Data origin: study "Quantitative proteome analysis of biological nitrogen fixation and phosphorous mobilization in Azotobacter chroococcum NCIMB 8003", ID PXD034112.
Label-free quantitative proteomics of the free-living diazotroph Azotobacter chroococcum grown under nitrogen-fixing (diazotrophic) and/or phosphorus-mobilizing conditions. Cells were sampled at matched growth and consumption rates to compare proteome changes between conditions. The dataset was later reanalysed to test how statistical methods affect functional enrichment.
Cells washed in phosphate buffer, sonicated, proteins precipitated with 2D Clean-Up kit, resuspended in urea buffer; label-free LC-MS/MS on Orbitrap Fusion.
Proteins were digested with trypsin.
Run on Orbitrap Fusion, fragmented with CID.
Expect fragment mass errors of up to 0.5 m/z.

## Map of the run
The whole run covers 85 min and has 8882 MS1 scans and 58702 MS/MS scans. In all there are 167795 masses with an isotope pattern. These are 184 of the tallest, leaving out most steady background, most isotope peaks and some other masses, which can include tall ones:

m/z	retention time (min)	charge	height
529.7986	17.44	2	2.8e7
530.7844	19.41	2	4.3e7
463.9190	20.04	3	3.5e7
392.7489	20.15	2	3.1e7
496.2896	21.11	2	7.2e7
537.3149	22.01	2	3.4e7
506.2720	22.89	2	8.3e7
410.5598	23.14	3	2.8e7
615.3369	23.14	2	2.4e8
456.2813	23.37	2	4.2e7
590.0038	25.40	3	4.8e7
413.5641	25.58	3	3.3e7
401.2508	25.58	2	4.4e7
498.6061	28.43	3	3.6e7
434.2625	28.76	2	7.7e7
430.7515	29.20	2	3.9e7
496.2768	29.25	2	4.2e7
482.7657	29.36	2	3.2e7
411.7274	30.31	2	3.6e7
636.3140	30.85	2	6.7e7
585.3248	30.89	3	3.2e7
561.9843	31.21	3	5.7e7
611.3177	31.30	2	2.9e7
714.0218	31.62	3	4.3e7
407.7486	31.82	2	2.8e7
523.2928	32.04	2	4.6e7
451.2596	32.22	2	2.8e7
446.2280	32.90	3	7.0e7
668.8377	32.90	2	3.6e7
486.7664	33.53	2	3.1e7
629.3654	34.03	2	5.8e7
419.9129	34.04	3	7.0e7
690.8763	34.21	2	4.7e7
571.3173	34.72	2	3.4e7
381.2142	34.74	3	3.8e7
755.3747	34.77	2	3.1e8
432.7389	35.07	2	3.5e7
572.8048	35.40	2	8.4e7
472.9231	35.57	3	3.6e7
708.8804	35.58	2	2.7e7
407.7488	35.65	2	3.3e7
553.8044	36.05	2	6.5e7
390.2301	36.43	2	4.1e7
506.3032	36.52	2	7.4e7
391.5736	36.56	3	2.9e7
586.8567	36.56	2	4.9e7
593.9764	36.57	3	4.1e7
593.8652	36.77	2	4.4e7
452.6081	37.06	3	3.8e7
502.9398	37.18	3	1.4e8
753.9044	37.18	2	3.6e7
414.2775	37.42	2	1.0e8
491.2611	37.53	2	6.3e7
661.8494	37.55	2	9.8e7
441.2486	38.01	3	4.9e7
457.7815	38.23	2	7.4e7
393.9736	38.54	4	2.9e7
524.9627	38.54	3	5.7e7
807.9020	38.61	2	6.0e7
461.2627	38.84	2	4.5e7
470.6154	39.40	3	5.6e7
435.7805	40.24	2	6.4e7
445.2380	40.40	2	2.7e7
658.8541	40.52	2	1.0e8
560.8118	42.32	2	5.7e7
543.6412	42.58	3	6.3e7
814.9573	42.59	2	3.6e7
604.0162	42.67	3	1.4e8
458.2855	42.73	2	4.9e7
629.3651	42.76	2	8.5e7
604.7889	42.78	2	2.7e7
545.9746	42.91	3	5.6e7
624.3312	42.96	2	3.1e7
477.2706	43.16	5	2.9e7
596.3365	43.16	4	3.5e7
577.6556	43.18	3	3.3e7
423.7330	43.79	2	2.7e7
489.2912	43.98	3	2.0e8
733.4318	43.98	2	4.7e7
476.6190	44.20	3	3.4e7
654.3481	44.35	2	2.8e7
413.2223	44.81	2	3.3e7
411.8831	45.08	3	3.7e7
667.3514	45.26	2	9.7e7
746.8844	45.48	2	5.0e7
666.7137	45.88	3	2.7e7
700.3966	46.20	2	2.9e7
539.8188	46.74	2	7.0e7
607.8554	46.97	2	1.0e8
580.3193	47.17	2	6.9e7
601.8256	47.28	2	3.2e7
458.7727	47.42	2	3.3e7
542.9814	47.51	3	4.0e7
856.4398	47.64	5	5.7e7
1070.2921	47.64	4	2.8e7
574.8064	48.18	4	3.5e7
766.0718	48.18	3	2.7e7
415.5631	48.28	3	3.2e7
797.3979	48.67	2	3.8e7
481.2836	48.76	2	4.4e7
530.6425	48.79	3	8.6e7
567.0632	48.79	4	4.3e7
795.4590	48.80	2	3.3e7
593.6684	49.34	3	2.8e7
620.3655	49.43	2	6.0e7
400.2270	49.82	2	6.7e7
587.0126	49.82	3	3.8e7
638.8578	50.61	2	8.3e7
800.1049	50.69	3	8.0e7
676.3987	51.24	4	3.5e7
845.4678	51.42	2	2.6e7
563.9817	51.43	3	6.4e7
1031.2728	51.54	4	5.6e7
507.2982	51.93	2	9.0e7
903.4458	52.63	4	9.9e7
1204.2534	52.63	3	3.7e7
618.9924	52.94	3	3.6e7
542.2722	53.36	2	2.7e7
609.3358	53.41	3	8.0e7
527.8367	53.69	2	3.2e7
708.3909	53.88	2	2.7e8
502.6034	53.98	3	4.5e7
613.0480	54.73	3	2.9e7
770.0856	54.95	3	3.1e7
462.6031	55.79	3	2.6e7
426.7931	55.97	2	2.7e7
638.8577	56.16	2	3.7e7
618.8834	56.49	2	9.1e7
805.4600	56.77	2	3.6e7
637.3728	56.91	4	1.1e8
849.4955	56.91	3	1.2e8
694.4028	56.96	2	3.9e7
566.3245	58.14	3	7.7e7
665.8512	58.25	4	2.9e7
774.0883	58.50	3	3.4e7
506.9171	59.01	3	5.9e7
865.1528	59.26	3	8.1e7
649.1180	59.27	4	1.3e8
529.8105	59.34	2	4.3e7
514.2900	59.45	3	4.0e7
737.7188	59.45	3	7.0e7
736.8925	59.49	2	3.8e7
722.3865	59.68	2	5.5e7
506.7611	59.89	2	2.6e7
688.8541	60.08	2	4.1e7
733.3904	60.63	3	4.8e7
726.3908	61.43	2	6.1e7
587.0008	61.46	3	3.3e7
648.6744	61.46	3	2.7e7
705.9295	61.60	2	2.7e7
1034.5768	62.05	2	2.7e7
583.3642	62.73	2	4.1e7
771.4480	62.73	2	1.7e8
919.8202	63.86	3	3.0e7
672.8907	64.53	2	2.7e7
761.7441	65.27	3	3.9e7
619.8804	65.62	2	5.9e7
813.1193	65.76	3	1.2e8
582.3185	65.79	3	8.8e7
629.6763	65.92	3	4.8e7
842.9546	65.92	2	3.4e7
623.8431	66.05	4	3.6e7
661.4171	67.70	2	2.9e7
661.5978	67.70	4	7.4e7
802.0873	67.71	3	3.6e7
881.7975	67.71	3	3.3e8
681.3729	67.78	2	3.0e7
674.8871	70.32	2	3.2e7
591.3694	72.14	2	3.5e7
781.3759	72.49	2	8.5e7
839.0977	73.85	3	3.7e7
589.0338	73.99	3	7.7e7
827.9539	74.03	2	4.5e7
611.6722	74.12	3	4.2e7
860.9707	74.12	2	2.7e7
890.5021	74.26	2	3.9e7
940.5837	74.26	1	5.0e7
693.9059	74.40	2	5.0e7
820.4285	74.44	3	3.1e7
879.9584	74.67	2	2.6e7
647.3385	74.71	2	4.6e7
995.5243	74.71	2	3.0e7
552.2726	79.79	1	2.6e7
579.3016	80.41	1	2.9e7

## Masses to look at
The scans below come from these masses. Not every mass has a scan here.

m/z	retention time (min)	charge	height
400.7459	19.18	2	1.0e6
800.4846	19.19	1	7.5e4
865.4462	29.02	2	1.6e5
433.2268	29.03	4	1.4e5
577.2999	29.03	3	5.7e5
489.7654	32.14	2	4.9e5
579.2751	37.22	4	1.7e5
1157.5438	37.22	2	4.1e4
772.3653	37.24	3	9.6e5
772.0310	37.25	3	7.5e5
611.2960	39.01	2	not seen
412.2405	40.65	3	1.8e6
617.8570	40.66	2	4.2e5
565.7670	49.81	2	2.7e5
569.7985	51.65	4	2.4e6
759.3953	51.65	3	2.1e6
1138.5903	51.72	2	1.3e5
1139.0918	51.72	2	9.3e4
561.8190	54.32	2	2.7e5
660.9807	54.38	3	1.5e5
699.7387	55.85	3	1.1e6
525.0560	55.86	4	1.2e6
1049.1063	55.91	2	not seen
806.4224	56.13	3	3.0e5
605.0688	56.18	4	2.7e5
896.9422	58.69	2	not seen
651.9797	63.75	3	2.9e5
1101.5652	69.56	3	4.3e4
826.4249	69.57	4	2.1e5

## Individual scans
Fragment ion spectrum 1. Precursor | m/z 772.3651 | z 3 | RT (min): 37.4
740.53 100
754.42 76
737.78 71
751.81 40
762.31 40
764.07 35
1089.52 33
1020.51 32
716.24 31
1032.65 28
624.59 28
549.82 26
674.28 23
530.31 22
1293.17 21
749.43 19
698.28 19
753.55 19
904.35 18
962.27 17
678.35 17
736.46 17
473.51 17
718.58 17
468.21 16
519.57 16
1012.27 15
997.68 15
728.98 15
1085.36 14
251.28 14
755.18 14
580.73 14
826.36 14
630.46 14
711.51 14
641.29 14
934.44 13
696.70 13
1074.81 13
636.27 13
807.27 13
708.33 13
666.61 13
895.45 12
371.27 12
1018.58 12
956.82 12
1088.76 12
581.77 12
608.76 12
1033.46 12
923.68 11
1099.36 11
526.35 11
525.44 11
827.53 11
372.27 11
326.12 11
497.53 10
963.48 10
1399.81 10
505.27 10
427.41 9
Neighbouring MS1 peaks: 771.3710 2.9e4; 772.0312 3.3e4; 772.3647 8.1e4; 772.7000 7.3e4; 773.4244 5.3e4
Interpretation: no peptide assigned

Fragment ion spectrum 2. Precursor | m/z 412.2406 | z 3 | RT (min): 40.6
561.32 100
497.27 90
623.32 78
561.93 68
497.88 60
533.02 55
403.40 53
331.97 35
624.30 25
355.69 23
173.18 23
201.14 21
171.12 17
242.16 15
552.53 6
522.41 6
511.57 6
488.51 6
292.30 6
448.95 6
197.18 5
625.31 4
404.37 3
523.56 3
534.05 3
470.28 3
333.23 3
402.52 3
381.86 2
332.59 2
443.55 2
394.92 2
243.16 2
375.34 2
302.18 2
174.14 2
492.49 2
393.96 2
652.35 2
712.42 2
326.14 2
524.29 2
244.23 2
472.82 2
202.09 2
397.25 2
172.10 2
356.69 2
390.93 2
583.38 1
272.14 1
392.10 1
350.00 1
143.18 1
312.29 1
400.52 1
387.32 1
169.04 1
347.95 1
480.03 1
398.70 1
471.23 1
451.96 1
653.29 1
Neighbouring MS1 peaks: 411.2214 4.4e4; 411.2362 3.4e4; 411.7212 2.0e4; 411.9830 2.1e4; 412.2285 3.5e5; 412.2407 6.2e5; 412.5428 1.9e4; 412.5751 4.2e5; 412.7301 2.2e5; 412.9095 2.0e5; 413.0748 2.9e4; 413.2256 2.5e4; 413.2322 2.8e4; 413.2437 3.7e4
Interpretation: IGAPAIELHTGR (prob. 99%)
What each peak is: 171.12 b2 | 242.16 b3 | 292.30 y5++ | 331.97 y9+++ | 333.23 y3 | 355.69 y10+++ | 448.95 y8++ | 470.28 y4 | 471.23 y4 iso1 | 497.27 y9++ | 533.02 y10++ | 561.32 y11++

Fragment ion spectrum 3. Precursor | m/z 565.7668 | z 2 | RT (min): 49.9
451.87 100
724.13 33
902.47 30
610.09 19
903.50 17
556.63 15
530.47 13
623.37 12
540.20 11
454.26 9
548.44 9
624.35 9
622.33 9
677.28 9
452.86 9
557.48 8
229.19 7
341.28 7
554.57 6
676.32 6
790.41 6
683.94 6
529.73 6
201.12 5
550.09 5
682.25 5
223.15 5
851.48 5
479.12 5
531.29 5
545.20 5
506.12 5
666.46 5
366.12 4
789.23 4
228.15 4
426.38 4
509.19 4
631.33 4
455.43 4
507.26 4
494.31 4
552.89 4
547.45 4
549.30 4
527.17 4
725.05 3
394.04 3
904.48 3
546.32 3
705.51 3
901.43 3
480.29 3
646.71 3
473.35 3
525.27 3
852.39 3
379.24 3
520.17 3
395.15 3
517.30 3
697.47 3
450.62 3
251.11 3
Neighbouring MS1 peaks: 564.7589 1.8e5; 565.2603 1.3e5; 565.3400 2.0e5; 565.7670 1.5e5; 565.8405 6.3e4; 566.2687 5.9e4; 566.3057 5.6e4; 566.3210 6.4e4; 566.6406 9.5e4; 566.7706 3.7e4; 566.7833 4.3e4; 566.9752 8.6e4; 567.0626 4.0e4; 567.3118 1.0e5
Interpretation: GQYTAGFSDGK (prob. 40%)
What each peak is: 556.63 prec-H2O++ | 610.09 y6

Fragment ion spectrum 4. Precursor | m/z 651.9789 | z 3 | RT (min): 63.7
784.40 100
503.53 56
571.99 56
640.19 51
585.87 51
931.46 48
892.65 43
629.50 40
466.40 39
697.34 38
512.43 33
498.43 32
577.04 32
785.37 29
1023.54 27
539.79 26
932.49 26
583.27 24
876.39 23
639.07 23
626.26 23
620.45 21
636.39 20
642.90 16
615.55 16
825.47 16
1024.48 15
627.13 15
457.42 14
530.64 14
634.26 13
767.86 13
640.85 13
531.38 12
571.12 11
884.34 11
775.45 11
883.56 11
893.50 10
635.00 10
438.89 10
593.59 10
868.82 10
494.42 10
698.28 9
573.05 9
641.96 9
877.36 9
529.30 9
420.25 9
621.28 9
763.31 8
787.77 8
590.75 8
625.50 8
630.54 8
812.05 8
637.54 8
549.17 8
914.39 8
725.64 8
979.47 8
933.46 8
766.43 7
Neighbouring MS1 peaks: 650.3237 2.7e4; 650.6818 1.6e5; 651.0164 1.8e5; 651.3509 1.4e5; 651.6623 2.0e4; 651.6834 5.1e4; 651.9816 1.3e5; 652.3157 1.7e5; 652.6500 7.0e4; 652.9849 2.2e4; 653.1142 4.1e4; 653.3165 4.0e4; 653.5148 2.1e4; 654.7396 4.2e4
Interpretation: GLDERGFTFFSNYDSAK (prob. 99%)
What each peak is: 420.25 y4 | 438.89 b8++ | 466.40 y8++ | 512.43 b9++ | 539.79 y9++ | 577.04 b10-H2O++ | 583.27 y5 | 585.87 b10++ | 590.75 y10++ | 620.45 b11-H2O++ | 629.50 b11++ | 697.34 y6 | 698.28 y6 iso1 | 766.43 y7-H2O | 767.86 b13++ | 775.45 b7 | 784.40 y7 | 785.37 y7 iso1 | 825.47 b14++ | 868.82 b15++ | 876.39 b8 | 877.36 b8 iso1 | 892.65 y15++ | 914.39 y8-NH3 | 931.46 y8 | 932.49 y8 iso1 | 1023.54 b9 | 1024.48 b9 iso1

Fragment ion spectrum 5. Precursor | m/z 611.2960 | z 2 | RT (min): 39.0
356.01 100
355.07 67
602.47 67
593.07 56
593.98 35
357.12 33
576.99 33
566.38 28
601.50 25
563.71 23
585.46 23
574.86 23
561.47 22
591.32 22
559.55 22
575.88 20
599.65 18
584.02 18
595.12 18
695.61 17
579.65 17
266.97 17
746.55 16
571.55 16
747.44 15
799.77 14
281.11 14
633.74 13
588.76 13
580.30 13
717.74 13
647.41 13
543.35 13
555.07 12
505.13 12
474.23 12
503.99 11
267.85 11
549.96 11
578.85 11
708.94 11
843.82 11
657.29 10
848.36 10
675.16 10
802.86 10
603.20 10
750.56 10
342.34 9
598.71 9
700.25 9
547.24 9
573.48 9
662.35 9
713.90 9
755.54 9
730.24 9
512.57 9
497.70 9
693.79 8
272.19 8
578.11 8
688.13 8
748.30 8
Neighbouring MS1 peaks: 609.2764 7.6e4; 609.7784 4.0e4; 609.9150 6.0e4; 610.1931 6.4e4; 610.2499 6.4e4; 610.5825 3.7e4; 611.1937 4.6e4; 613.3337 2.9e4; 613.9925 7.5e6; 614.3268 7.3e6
Interpretation: unidentified

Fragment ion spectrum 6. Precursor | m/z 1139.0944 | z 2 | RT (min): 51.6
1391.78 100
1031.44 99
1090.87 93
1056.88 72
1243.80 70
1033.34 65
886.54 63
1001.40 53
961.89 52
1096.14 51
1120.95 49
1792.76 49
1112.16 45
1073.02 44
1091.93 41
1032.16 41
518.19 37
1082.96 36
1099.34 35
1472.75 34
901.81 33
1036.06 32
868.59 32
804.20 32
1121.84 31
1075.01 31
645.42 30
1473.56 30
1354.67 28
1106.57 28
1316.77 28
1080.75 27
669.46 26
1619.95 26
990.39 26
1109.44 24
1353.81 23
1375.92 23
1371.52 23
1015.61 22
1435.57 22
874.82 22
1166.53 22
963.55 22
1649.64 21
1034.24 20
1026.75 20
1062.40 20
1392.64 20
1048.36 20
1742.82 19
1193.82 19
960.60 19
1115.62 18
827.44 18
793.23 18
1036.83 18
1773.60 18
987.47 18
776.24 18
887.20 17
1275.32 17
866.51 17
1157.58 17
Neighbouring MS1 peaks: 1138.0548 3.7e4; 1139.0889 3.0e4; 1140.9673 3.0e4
Interpretation: INEKGDFNDEIDAGIKAGIEK via the M+1 peak (prob. 80%)
What each peak is: 645.42 y6 | 776.24 a7 | 804.20 b7 | 886.54 y9 | 960.60 y18++ | 1001.40 y10 | 1033.34 b9 | 1034.24 b9 iso1 | 1243.80 y12 | 1275.32 b11 | 1472.75 y14 | 1473.56 y14 iso1 | 1619.95 y15 | 1742.82 b16-NH3

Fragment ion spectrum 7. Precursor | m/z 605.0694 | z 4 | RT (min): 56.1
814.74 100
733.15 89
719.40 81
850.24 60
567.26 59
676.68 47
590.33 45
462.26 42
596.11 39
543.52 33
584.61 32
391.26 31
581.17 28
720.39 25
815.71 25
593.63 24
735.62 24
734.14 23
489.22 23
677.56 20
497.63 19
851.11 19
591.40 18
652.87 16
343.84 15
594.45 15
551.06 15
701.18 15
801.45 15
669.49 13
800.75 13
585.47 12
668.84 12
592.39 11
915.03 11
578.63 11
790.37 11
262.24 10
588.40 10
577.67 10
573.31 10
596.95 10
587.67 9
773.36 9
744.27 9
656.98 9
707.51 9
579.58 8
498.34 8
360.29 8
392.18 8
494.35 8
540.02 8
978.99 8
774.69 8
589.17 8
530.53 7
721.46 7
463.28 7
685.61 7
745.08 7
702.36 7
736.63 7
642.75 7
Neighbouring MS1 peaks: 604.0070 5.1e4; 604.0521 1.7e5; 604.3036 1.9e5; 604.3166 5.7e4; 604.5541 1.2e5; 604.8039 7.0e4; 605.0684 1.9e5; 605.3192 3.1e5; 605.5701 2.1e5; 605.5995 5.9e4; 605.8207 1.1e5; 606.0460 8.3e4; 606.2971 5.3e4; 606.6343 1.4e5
Interpretation: VVSAHRTPDLLFQYAEQAESR (prob. 99%)
What each peak is: 262.24 y2 | 391.26 y3 | 392.18 y3 iso1 | 462.26 y4 | 463.28 y4 iso1 | 489.22 b13+++ | 494.35 b5 | 543.52 b14+++ | 567.26 b15+++ | 573.31 y5-NH3 | 590.33 y5 | 591.40 y5 iso1 | 668.84 b12++ | 676.68 b18+++ | 719.40 y6 | 720.39 y6 iso1 | 733.15 b13++ | 790.37 y7 | 814.74 b14++ | 850.24 b15++ | 978.99 b17++

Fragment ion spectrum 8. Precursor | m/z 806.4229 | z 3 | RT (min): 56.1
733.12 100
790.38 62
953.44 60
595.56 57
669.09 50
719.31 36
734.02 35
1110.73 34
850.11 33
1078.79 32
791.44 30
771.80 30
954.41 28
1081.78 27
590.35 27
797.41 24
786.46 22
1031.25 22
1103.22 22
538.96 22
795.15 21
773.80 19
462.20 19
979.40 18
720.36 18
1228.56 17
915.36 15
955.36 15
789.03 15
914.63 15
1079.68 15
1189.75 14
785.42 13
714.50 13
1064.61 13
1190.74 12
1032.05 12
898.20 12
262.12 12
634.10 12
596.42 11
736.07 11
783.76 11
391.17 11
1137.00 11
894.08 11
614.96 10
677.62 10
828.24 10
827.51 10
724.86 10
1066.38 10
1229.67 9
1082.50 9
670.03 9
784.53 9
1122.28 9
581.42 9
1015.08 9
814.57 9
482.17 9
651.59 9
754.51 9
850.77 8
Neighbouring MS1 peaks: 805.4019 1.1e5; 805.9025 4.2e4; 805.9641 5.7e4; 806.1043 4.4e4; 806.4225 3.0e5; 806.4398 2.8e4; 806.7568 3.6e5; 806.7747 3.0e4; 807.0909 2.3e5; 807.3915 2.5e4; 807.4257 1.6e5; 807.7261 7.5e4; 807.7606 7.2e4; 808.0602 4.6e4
Same neutral mass as scan 7, at another charge and at about the same time. The peaks in common include that scan's b14++, b15++, y2, y3, y4, y5, y6 and y7.
Interpretation: VVSAHRTPDLLFQYAEQAESR (prob. 99%)
What each peak is: 262.12 y2 | 391.17 y3 | 462.20 y4 | 482.17 b9++ | 538.96 b10++ | 590.35 y5 | 595.56 b11++ | 614.96 y10++ | 669.09 b12++ | 719.31 y6 | 720.36 y6 iso1 | 733.12 b13++ | 785.42 y13++ | 790.38 y7 | 791.44 y7 iso1 | 814.57 b14++ | 850.11 b15++ | 914.63 b16++ | 953.44 y8 | 954.41 y8 iso1 | 1031.25 y17++ | 1078.79 b19++ | 1122.28 b20++ | 1189.75 b11 | 1190.74 b11 iso1 | 1228.56 y10 | 1229.67 y10 iso1

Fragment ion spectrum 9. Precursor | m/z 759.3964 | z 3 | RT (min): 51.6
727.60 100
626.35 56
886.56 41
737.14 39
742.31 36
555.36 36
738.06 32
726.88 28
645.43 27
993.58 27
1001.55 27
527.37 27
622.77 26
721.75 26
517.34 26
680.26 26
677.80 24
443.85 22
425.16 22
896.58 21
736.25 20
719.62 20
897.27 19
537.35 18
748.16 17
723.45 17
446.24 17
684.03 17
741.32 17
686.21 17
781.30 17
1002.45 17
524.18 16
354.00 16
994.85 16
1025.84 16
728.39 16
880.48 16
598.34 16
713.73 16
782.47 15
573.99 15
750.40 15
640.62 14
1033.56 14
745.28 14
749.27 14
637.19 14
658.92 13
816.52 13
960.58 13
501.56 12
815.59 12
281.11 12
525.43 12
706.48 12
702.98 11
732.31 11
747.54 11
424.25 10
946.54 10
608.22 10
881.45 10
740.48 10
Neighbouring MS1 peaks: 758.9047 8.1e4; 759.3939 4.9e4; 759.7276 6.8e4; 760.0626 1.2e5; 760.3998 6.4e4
Interpretation: INEKGDFNDEIDAGIKAGIEK (prob. 50%); alternatively INEKGDFNDEIDAGLKAGIEK (prob. 50%)
What each peak is, taking the likeliest candidate: 446.24 y4 | 501.56 y10++ | 517.34 y5 | 645.43 y6 | 737.14 y14++ | 740.48 y7-H2O | 815.59 y8 | 816.52 b15++ | 880.48 b16++ | 886.56 y9 | 896.58 y17++ | 960.58 y18++ | 1001.55 y10 | 1002.45 y10 iso1 | 1033.56 b9

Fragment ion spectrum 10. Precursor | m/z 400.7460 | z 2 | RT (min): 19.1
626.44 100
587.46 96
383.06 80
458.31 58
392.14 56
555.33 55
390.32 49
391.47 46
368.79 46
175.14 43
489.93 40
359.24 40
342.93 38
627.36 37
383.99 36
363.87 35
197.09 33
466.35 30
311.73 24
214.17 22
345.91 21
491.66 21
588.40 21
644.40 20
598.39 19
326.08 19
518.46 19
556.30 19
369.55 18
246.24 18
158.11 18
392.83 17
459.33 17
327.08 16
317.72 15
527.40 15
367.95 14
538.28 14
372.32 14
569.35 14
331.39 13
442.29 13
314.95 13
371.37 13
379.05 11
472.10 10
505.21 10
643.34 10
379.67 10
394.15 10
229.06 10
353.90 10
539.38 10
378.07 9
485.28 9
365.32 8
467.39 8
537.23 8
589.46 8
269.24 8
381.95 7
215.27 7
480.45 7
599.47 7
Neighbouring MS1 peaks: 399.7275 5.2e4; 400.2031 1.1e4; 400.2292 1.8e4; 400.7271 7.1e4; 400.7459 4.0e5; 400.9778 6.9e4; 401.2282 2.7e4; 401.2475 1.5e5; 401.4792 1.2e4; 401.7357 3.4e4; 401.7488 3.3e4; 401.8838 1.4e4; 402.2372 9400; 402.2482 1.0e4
Interpretation: GREVLAR (prob. 95%)
What each peak is: 158.11 y1-NH3 | 175.14 y1 | 197.09 b2-NH3 | 214.17 b2 | 246.24 y2 | 326.08 b3-NH3 | 359.24 y3 | 372.32 y6++ | 442.29 b4 | 458.31 y4 | 459.33 y4 iso1 | 537.23 b5-H2O | 538.28 b5-NH3 | 555.33 b5 | 556.30 b5 iso1 | 569.35 y5-H2O | 587.46 y5 | 588.40 y5 iso1 | 626.44 b6 | 627.36 b6 iso1

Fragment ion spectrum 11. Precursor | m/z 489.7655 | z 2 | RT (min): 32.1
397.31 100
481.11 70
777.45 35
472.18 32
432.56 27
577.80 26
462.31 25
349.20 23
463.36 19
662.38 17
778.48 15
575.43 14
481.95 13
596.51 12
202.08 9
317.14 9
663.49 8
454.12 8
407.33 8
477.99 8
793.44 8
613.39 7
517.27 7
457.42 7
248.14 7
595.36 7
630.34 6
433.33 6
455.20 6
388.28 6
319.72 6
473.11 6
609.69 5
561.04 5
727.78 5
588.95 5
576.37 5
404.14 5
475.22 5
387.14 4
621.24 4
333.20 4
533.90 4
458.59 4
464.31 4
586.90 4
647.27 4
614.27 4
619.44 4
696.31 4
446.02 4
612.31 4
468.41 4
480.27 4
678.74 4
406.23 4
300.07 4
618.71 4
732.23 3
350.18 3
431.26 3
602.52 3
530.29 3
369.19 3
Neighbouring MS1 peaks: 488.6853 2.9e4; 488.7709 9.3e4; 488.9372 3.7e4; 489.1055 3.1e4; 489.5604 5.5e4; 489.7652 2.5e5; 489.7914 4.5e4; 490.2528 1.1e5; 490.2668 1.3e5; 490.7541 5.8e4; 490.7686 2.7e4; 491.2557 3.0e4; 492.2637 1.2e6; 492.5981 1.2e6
Interpretation: SNDSLLTTK (prob. 99%)
What each peak is: 202.08 b2 | 248.14 y2 | 300.07 b3-NH3 | 317.14 b3 | 349.20 y3 | 350.18 y3 iso1 | 387.14 b4-NH3 | 404.14 b4 | 462.31 y4 | 481.11 prec-H2O++ | 517.27 b5 | 575.43 y5 | 576.37 y5 iso1 | 612.31 b6-H2O | 613.39 b6-NH3 | 614.27 b6-NH3 iso1 | 630.34 b6 | 662.38 y6 | 663.49 y6 iso1 | 777.45 y7 | 778.48 y7 iso1

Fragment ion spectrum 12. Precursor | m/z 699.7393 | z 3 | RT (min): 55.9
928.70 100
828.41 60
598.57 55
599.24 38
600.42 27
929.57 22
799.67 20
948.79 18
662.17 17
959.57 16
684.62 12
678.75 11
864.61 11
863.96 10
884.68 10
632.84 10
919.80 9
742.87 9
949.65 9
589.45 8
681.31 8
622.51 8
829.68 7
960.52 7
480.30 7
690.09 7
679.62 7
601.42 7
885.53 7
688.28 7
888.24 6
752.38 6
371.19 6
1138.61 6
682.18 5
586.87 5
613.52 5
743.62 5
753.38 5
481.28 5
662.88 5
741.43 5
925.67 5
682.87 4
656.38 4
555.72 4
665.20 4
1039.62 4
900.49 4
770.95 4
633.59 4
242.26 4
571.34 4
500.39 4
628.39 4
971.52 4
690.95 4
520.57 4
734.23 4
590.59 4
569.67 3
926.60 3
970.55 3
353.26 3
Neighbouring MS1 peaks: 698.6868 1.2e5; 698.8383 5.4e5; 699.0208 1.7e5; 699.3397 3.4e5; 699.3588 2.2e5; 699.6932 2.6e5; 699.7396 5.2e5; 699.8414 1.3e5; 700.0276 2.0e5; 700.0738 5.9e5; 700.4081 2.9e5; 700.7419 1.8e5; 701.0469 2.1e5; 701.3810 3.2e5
Interpretation: LKEELQLANVMEVPRVTK (prob. 99%)
What each peak is: 242.26 b2 | 353.26 b3-H2O | 500.39 b4 | 586.87 y10++ | 622.51 y11++ | 662.17 y17+++ | 678.75 y12++ | 741.43 b6 | 742.87 y13++ | 799.67 y14++ | 828.41 y7 | 863.96 y15++ | 919.80 y16-H2O++ | 928.70 y16++ | 959.57 y8 | 960.52 y8 iso1 | 1039.62 b9 | 1138.61 b10

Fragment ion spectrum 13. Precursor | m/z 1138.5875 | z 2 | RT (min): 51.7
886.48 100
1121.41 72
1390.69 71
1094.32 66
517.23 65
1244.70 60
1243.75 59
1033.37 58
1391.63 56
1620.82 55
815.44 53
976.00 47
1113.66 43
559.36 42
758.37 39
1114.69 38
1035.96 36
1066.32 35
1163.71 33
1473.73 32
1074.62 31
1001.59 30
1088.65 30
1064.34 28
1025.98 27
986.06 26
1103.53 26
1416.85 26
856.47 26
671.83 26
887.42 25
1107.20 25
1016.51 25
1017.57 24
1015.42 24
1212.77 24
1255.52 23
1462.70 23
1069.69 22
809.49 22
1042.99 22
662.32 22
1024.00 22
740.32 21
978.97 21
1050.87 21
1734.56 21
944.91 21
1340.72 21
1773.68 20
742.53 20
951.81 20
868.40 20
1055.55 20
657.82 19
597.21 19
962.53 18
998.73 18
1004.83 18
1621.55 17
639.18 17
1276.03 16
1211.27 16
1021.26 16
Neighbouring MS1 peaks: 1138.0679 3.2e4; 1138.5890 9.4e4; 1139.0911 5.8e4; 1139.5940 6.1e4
Interpretation: INEKGDFNDEIDAGIKAGIEK (prob. 50%); alternatively INEKGDFNDEIDAGLKAGIEK (prob. 50%)
What each peak is, taking the likeliest candidate: 517.23 y5 | 639.18 b6-H2O | 740.32 y7-H2O | 758.37 y7 | 815.44 y8 | 868.40 y9-H2O or y16++ | 886.48 y9 | 887.42 y9 iso1 | 1001.59 y10 | 1015.42 b9-H2O | 1016.51 b9-NH3 | 1033.37 b9 | 1243.75 y12 | 1340.72 y13-H2O | 1390.69 b12 | 1391.63 b12 iso1 | 1734.56 y16

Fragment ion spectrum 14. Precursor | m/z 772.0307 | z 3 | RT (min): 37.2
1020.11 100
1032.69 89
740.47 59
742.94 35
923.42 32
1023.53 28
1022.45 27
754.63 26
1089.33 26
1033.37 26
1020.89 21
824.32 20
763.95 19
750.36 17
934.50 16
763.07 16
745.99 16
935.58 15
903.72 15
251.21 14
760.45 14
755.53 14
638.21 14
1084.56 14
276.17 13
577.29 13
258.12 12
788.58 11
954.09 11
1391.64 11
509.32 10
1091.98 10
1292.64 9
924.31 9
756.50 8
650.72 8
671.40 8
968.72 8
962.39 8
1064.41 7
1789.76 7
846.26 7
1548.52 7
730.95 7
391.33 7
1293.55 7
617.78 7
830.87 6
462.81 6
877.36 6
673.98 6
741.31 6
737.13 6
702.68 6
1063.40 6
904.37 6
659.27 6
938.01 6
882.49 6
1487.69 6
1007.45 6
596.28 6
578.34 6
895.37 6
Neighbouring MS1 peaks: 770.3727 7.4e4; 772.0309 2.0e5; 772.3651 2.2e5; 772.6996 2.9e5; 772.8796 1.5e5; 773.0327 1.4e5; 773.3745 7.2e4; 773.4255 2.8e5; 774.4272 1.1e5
Interpretation: HIEEEEGVVTQEGHYSVDEK (prob. 99%)
What each peak is: 251.21 b2 | 258.12 y2-H2O | 276.17 y2 | 391.33 y3 | 509.32 b4 | 577.29 y5 | 578.34 y5 iso1 | 596.28 y10++ | 638.21 b5 | 740.47 y6 | 741.31 y6 iso1 | 745.99 y13++ | 750.36 b6-NH3 | 824.32 b7 | 877.36 y7 | 903.72 y16++ | 923.42 b8 | 924.31 b8 iso1 | 934.50 y8 | 962.39 b17++ | 1020.11 b18++ | 1022.45 b9 | 1023.53 y18-H2O++ | 1032.69 y18++ | 1063.40 y9 | 1084.56 b19++ | 1089.33 y19++ | 1292.64 y11 | 1293.55 y11 iso1 | 1391.64 y12

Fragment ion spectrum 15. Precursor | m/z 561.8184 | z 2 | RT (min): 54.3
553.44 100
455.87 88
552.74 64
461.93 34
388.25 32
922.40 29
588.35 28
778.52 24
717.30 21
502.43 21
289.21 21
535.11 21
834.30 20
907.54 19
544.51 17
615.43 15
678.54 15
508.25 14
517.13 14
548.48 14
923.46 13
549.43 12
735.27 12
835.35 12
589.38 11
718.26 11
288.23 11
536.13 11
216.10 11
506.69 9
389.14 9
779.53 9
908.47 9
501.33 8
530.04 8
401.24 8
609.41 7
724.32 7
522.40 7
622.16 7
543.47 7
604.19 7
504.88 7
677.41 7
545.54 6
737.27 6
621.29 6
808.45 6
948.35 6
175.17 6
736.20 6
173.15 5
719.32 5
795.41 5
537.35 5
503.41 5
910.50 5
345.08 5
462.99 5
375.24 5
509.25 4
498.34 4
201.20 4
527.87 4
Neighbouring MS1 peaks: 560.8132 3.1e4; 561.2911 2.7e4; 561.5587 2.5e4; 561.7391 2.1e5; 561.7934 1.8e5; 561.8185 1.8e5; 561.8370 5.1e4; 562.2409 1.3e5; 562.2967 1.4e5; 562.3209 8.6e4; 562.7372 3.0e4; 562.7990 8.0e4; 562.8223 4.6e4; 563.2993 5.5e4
Interpretation: NTEYITLIR (prob. 99%)
What each peak is: 175.17 y1 | 216.10 b2 | 288.23 y2 | 345.08 b3 | 401.24 y3 | 502.43 y4 | 503.41 y4 iso1 | 504.88 y8++ | 508.25 b4 | 509.25 b4 iso1 | 552.74 prec-H2O++ | 604.19 b5-NH3 | 615.43 y5 | 621.29 b5 | 778.52 y6 | 779.53 y6 iso1 | 907.54 y7 | 908.47 y7 iso1

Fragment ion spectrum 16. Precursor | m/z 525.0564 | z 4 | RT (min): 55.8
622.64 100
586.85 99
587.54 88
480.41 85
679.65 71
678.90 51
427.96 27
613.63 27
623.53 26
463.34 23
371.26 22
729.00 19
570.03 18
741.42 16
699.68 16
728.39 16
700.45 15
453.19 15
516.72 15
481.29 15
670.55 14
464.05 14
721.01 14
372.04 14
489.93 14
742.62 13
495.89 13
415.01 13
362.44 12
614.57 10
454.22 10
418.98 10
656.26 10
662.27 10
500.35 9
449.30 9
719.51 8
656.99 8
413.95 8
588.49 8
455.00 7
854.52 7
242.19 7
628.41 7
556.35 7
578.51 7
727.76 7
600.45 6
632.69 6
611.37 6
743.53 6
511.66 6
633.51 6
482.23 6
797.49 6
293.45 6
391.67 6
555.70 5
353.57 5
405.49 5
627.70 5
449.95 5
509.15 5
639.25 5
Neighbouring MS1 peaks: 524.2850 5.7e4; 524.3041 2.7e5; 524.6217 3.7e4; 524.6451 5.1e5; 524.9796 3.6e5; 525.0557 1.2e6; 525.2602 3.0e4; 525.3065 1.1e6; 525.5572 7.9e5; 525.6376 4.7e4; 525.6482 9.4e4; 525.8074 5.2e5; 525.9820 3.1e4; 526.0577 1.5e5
The same neutral mass as scan 12, at another charge and at about the same time. Recurring here: that scan's b2, b4, b6, y10++, y11++ and y12++.
Interpretation: LKEELQLANVMEVPRVTK (prob. 99%)
What each peak is: 242.19 b2 | 371.26 b3 | 415.01 y7++ | 427.96 b7++ | 453.19 y12+++ | 463.34 b8++ | 480.41 y8++ | 495.89 y13+++ | 500.35 b4 | 570.03 b10++ | 586.85 y10++ | 600.45 y5 | 622.64 y11++ | 678.90 y12++ | 699.68 y6 | 741.42 b6 | 854.52 b7

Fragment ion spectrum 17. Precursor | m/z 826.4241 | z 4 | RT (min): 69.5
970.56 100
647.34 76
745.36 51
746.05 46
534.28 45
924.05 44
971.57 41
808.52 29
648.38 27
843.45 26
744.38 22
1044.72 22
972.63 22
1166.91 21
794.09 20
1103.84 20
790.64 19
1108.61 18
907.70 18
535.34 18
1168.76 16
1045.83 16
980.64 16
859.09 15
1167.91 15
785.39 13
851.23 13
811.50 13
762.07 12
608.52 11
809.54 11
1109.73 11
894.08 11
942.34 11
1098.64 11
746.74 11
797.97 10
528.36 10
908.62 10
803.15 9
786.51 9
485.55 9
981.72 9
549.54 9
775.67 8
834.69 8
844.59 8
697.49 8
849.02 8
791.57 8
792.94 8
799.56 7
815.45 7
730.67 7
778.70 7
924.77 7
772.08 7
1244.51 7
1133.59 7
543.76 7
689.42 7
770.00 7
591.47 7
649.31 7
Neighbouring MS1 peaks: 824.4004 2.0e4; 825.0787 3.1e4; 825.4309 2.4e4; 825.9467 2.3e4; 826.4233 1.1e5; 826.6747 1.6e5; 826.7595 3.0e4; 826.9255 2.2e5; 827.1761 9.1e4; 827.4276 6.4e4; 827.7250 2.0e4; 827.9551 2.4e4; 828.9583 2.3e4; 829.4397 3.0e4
Interpretation: DRFDIPVKDEELENLPFFKPEPNSAEAR (prob. 90%)
What each peak is: 534.28 b4 | 535.34 b4 iso1 | 543.76 b9++ | 608.52 b10++ | 647.34 y6 or b5 | 744.38 y7 or b6 | 745.36 y13++ | 792.94 y14-H2O++ | 794.09 b13++ | 815.45 a7 | 843.45 b7 | 844.59 b7 iso1 | 851.23 b14++ | 859.09 y15++ | 907.70 b15++ | 970.56 y9 | 1044.72 y18++ | 1098.64 y10 | 1166.91 y20++ or b19++

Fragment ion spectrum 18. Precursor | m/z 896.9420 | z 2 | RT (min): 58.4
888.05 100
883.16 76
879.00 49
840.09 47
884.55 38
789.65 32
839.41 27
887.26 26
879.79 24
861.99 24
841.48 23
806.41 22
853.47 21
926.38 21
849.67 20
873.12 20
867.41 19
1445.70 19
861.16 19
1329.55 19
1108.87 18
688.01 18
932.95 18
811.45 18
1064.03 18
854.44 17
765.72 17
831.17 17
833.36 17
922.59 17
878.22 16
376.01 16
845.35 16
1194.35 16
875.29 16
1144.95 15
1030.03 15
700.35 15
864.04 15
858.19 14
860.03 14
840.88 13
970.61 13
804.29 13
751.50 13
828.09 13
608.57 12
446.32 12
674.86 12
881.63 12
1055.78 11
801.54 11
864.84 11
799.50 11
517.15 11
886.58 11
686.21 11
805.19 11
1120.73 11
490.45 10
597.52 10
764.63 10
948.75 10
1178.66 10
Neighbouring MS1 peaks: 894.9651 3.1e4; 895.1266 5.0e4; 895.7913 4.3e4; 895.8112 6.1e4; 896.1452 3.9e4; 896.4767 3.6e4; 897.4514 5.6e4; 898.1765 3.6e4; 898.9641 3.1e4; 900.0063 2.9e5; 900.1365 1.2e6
Interpretation: not identified

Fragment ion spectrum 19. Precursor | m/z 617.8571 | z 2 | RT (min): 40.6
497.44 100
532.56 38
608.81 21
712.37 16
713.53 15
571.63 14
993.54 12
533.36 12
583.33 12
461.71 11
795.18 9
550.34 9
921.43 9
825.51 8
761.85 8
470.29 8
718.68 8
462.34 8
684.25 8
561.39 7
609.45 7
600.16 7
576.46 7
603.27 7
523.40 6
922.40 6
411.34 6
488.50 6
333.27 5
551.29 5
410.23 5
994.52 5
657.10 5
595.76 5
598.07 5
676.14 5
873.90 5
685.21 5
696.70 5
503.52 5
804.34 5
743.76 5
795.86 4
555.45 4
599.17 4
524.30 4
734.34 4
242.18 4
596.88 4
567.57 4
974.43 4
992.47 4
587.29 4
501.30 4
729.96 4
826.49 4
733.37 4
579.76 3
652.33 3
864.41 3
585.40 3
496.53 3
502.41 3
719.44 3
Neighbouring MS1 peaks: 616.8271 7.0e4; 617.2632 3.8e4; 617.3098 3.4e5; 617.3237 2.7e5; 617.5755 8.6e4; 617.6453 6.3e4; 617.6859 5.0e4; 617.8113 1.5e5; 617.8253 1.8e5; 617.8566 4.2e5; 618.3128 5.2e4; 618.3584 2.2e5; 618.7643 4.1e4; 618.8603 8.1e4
The same neutral mass as scan 2, at another charge and at about the same time. The peaks in common include scan 2's b3, y3, y4, y9++ and y10++.
Interpretation: IGAPAIELHTGR (prob. 99%)
What each peak is: 242.18 b3 | 333.27 y3 | 410.23 b5 | 470.29 y4 | 497.44 y9++ | 523.40 b6 | 532.56 y10++ | 583.33 y5 | 608.81 prec-H2O++ | 652.33 b7 | 712.37 y6 | 825.51 y7 | 826.49 y7 iso1 | 993.54 y9 | 994.52 y9 iso1

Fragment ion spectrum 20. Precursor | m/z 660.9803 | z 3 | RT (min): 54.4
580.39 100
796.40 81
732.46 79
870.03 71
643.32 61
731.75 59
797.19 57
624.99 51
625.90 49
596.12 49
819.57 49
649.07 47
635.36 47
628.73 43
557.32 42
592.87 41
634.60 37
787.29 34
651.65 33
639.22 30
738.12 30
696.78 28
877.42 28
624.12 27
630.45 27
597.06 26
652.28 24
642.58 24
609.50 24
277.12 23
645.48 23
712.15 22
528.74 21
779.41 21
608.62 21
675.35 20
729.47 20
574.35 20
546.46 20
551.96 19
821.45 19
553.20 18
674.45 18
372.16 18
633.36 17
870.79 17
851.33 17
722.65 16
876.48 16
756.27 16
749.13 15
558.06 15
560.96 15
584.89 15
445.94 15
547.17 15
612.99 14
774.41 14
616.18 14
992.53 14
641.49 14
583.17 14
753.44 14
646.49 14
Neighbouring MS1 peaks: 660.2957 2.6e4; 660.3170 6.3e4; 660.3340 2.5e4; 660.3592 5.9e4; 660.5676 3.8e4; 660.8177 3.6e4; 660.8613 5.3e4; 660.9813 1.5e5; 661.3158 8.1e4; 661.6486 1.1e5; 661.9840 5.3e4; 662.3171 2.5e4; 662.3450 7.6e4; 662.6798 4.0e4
Interpretation: ELFEDYAGGM(ox)RDGYTLK (prob. 99%)
What each peak is: 557.32 y10++ | 592.87 y11++ | 634.60 b5 | 643.32 b11++ | 674.45 y12++ | 696.78 y6 | 729.47 b13++ | 796.40 y14++ | 870.03 y15++

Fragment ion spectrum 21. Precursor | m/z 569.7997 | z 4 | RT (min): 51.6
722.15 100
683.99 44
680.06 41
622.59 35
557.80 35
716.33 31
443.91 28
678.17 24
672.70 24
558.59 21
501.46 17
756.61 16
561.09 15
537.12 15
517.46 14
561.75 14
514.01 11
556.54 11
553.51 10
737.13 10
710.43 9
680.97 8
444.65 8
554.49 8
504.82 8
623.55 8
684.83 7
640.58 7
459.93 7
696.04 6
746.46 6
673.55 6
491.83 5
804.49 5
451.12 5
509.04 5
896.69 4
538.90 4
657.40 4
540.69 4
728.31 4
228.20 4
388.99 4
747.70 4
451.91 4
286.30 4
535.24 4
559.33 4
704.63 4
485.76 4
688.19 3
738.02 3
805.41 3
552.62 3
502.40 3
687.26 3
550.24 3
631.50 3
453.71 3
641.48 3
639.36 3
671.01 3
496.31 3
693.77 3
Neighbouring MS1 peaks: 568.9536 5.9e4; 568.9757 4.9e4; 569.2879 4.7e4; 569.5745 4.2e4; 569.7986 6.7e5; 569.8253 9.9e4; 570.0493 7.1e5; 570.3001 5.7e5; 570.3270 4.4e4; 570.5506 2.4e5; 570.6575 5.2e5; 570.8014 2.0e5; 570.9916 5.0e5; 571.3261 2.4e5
Interpretation: INEKGDFNDEIDAGIKAGIEK (prob. 50%); alternatively INEKGDFNDEIDAGLKAGIEK (prob. 50%)
What each peak is, taking the likeliest candidate: 228.20 b2 | 443.91 y9++ | 501.46 y10++ | 517.46 y5 or b9++ | 557.80 y11++ | 622.59 y12++ | 639.36 b6-H2O | 657.40 b6 | 680.06 y13++ | 683.99 y19+++ | 722.15 y20+++ or b13-H2O++ | 737.13 y14++ | 804.49 b7 | 805.41 b7 iso1 | 896.69 y17++

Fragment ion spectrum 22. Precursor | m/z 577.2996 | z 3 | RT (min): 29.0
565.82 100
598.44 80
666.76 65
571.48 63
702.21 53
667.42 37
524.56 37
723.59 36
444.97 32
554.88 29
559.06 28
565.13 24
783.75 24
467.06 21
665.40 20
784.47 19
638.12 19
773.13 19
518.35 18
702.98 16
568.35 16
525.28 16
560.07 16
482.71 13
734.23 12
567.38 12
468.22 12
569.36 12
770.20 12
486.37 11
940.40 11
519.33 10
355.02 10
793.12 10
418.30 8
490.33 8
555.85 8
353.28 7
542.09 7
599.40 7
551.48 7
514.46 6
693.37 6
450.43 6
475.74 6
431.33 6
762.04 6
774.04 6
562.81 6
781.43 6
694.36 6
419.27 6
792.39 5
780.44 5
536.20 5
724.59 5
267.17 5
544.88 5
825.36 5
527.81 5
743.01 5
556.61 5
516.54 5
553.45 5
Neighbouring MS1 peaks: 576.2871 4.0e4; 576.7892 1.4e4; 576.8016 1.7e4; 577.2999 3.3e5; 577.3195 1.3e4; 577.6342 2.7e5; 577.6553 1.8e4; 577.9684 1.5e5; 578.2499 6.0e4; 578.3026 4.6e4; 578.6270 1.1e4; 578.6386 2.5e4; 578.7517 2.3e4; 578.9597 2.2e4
Interpretation: QGVIHSGRDDLNQYK (prob. 98%)
What each peak is: 267.17 b3-H2O | 418.30 b8++ | 444.97 y11+++ | 475.74 b9++ | 482.71 y12+++ | 518.35 b5-NH3 | 554.88 y9++ | 571.48 prec-H2O+++ | 598.44 y10++ | 665.40 y5 | 666.76 y11++ | 723.59 y12++ | 773.13 y13++ | 780.44 y6

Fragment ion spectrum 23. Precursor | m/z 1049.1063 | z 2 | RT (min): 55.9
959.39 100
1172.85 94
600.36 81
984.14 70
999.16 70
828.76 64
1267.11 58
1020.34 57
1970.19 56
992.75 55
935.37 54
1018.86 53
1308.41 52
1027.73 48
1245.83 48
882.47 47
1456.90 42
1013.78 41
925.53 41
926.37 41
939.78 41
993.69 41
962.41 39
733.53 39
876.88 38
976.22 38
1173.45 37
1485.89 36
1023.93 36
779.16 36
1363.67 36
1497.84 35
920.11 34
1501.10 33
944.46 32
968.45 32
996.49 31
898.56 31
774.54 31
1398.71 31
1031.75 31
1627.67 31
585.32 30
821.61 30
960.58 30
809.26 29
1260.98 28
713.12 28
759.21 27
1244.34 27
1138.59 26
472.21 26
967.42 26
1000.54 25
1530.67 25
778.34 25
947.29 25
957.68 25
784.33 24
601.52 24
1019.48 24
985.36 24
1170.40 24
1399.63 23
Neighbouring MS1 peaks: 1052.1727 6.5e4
Interpretation: LKEELQLANVMEVPRVTK (prob. 90%)
What each peak is: 472.21 a4 | 600.36 y5 | 601.52 y5 iso1 | 925.53 b8 | 959.39 y8 | 960.58 y8 iso1 | 976.22 b17++ | 992.75 y17++ | 1138.59 b10 | 1172.85 y10 | 1398.71 b12 | 1399.63 b12 iso1 | 1497.84 b13

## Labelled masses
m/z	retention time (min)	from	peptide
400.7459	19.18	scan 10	GREVLAR
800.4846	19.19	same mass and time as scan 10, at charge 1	GREVLAR
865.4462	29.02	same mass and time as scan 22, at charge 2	QGVIHSGRDDLNQYK
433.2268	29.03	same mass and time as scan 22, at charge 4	QGVIHSGRDDLNQYK
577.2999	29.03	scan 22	QGVIHSGRDDLNQYK
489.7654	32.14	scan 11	SNDSLLTTK
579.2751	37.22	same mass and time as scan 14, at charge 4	HIEEEEGVVTQEGHYSVDEK
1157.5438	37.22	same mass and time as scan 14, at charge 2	HIEEEEGVVTQEGHYSVDEK
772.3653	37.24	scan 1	no label
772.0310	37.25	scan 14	HIEEEEGVVTQEGHYSVDEK
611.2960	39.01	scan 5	no label
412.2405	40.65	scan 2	IGAPAIELHTGR
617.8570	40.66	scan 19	IGAPAIELHTGR
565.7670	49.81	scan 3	GQYTAGFSDGK (only a guess)
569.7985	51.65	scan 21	INEKGDFNDEIDAGIKAGIEK (I or L uncertain)
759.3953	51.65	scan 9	INEKGDFNDEIDAGIKAGIEK (I or L uncertain)
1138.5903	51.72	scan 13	INEKGDFNDEIDAGIKAGIEK (I or L uncertain)
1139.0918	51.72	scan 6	INEKGDFNDEIDAGIKAGIEK via the M+1 peak (uncertain)
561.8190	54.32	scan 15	NTEYITLIR
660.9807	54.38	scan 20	ELFEDYAGGM(ox)RDGYTLK
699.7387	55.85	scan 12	LKEELQLANVMEVPRVTK
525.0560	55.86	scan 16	LKEELQLANVMEVPRVTK
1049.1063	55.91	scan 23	LKEELQLANVMEVPRVTK
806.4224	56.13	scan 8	VVSAHRTPDLLFQYAEQAESR
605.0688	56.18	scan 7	VVSAHRTPDLLFQYAEQAESR
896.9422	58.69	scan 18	no label
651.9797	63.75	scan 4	GLDERGFTFFSNYDSAK
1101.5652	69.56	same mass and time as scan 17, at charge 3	DRFDIPVKDEELENLPFFKPEPNSAEAR
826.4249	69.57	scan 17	DRFDIPVKDEELENLPFFKPEPNSAEAR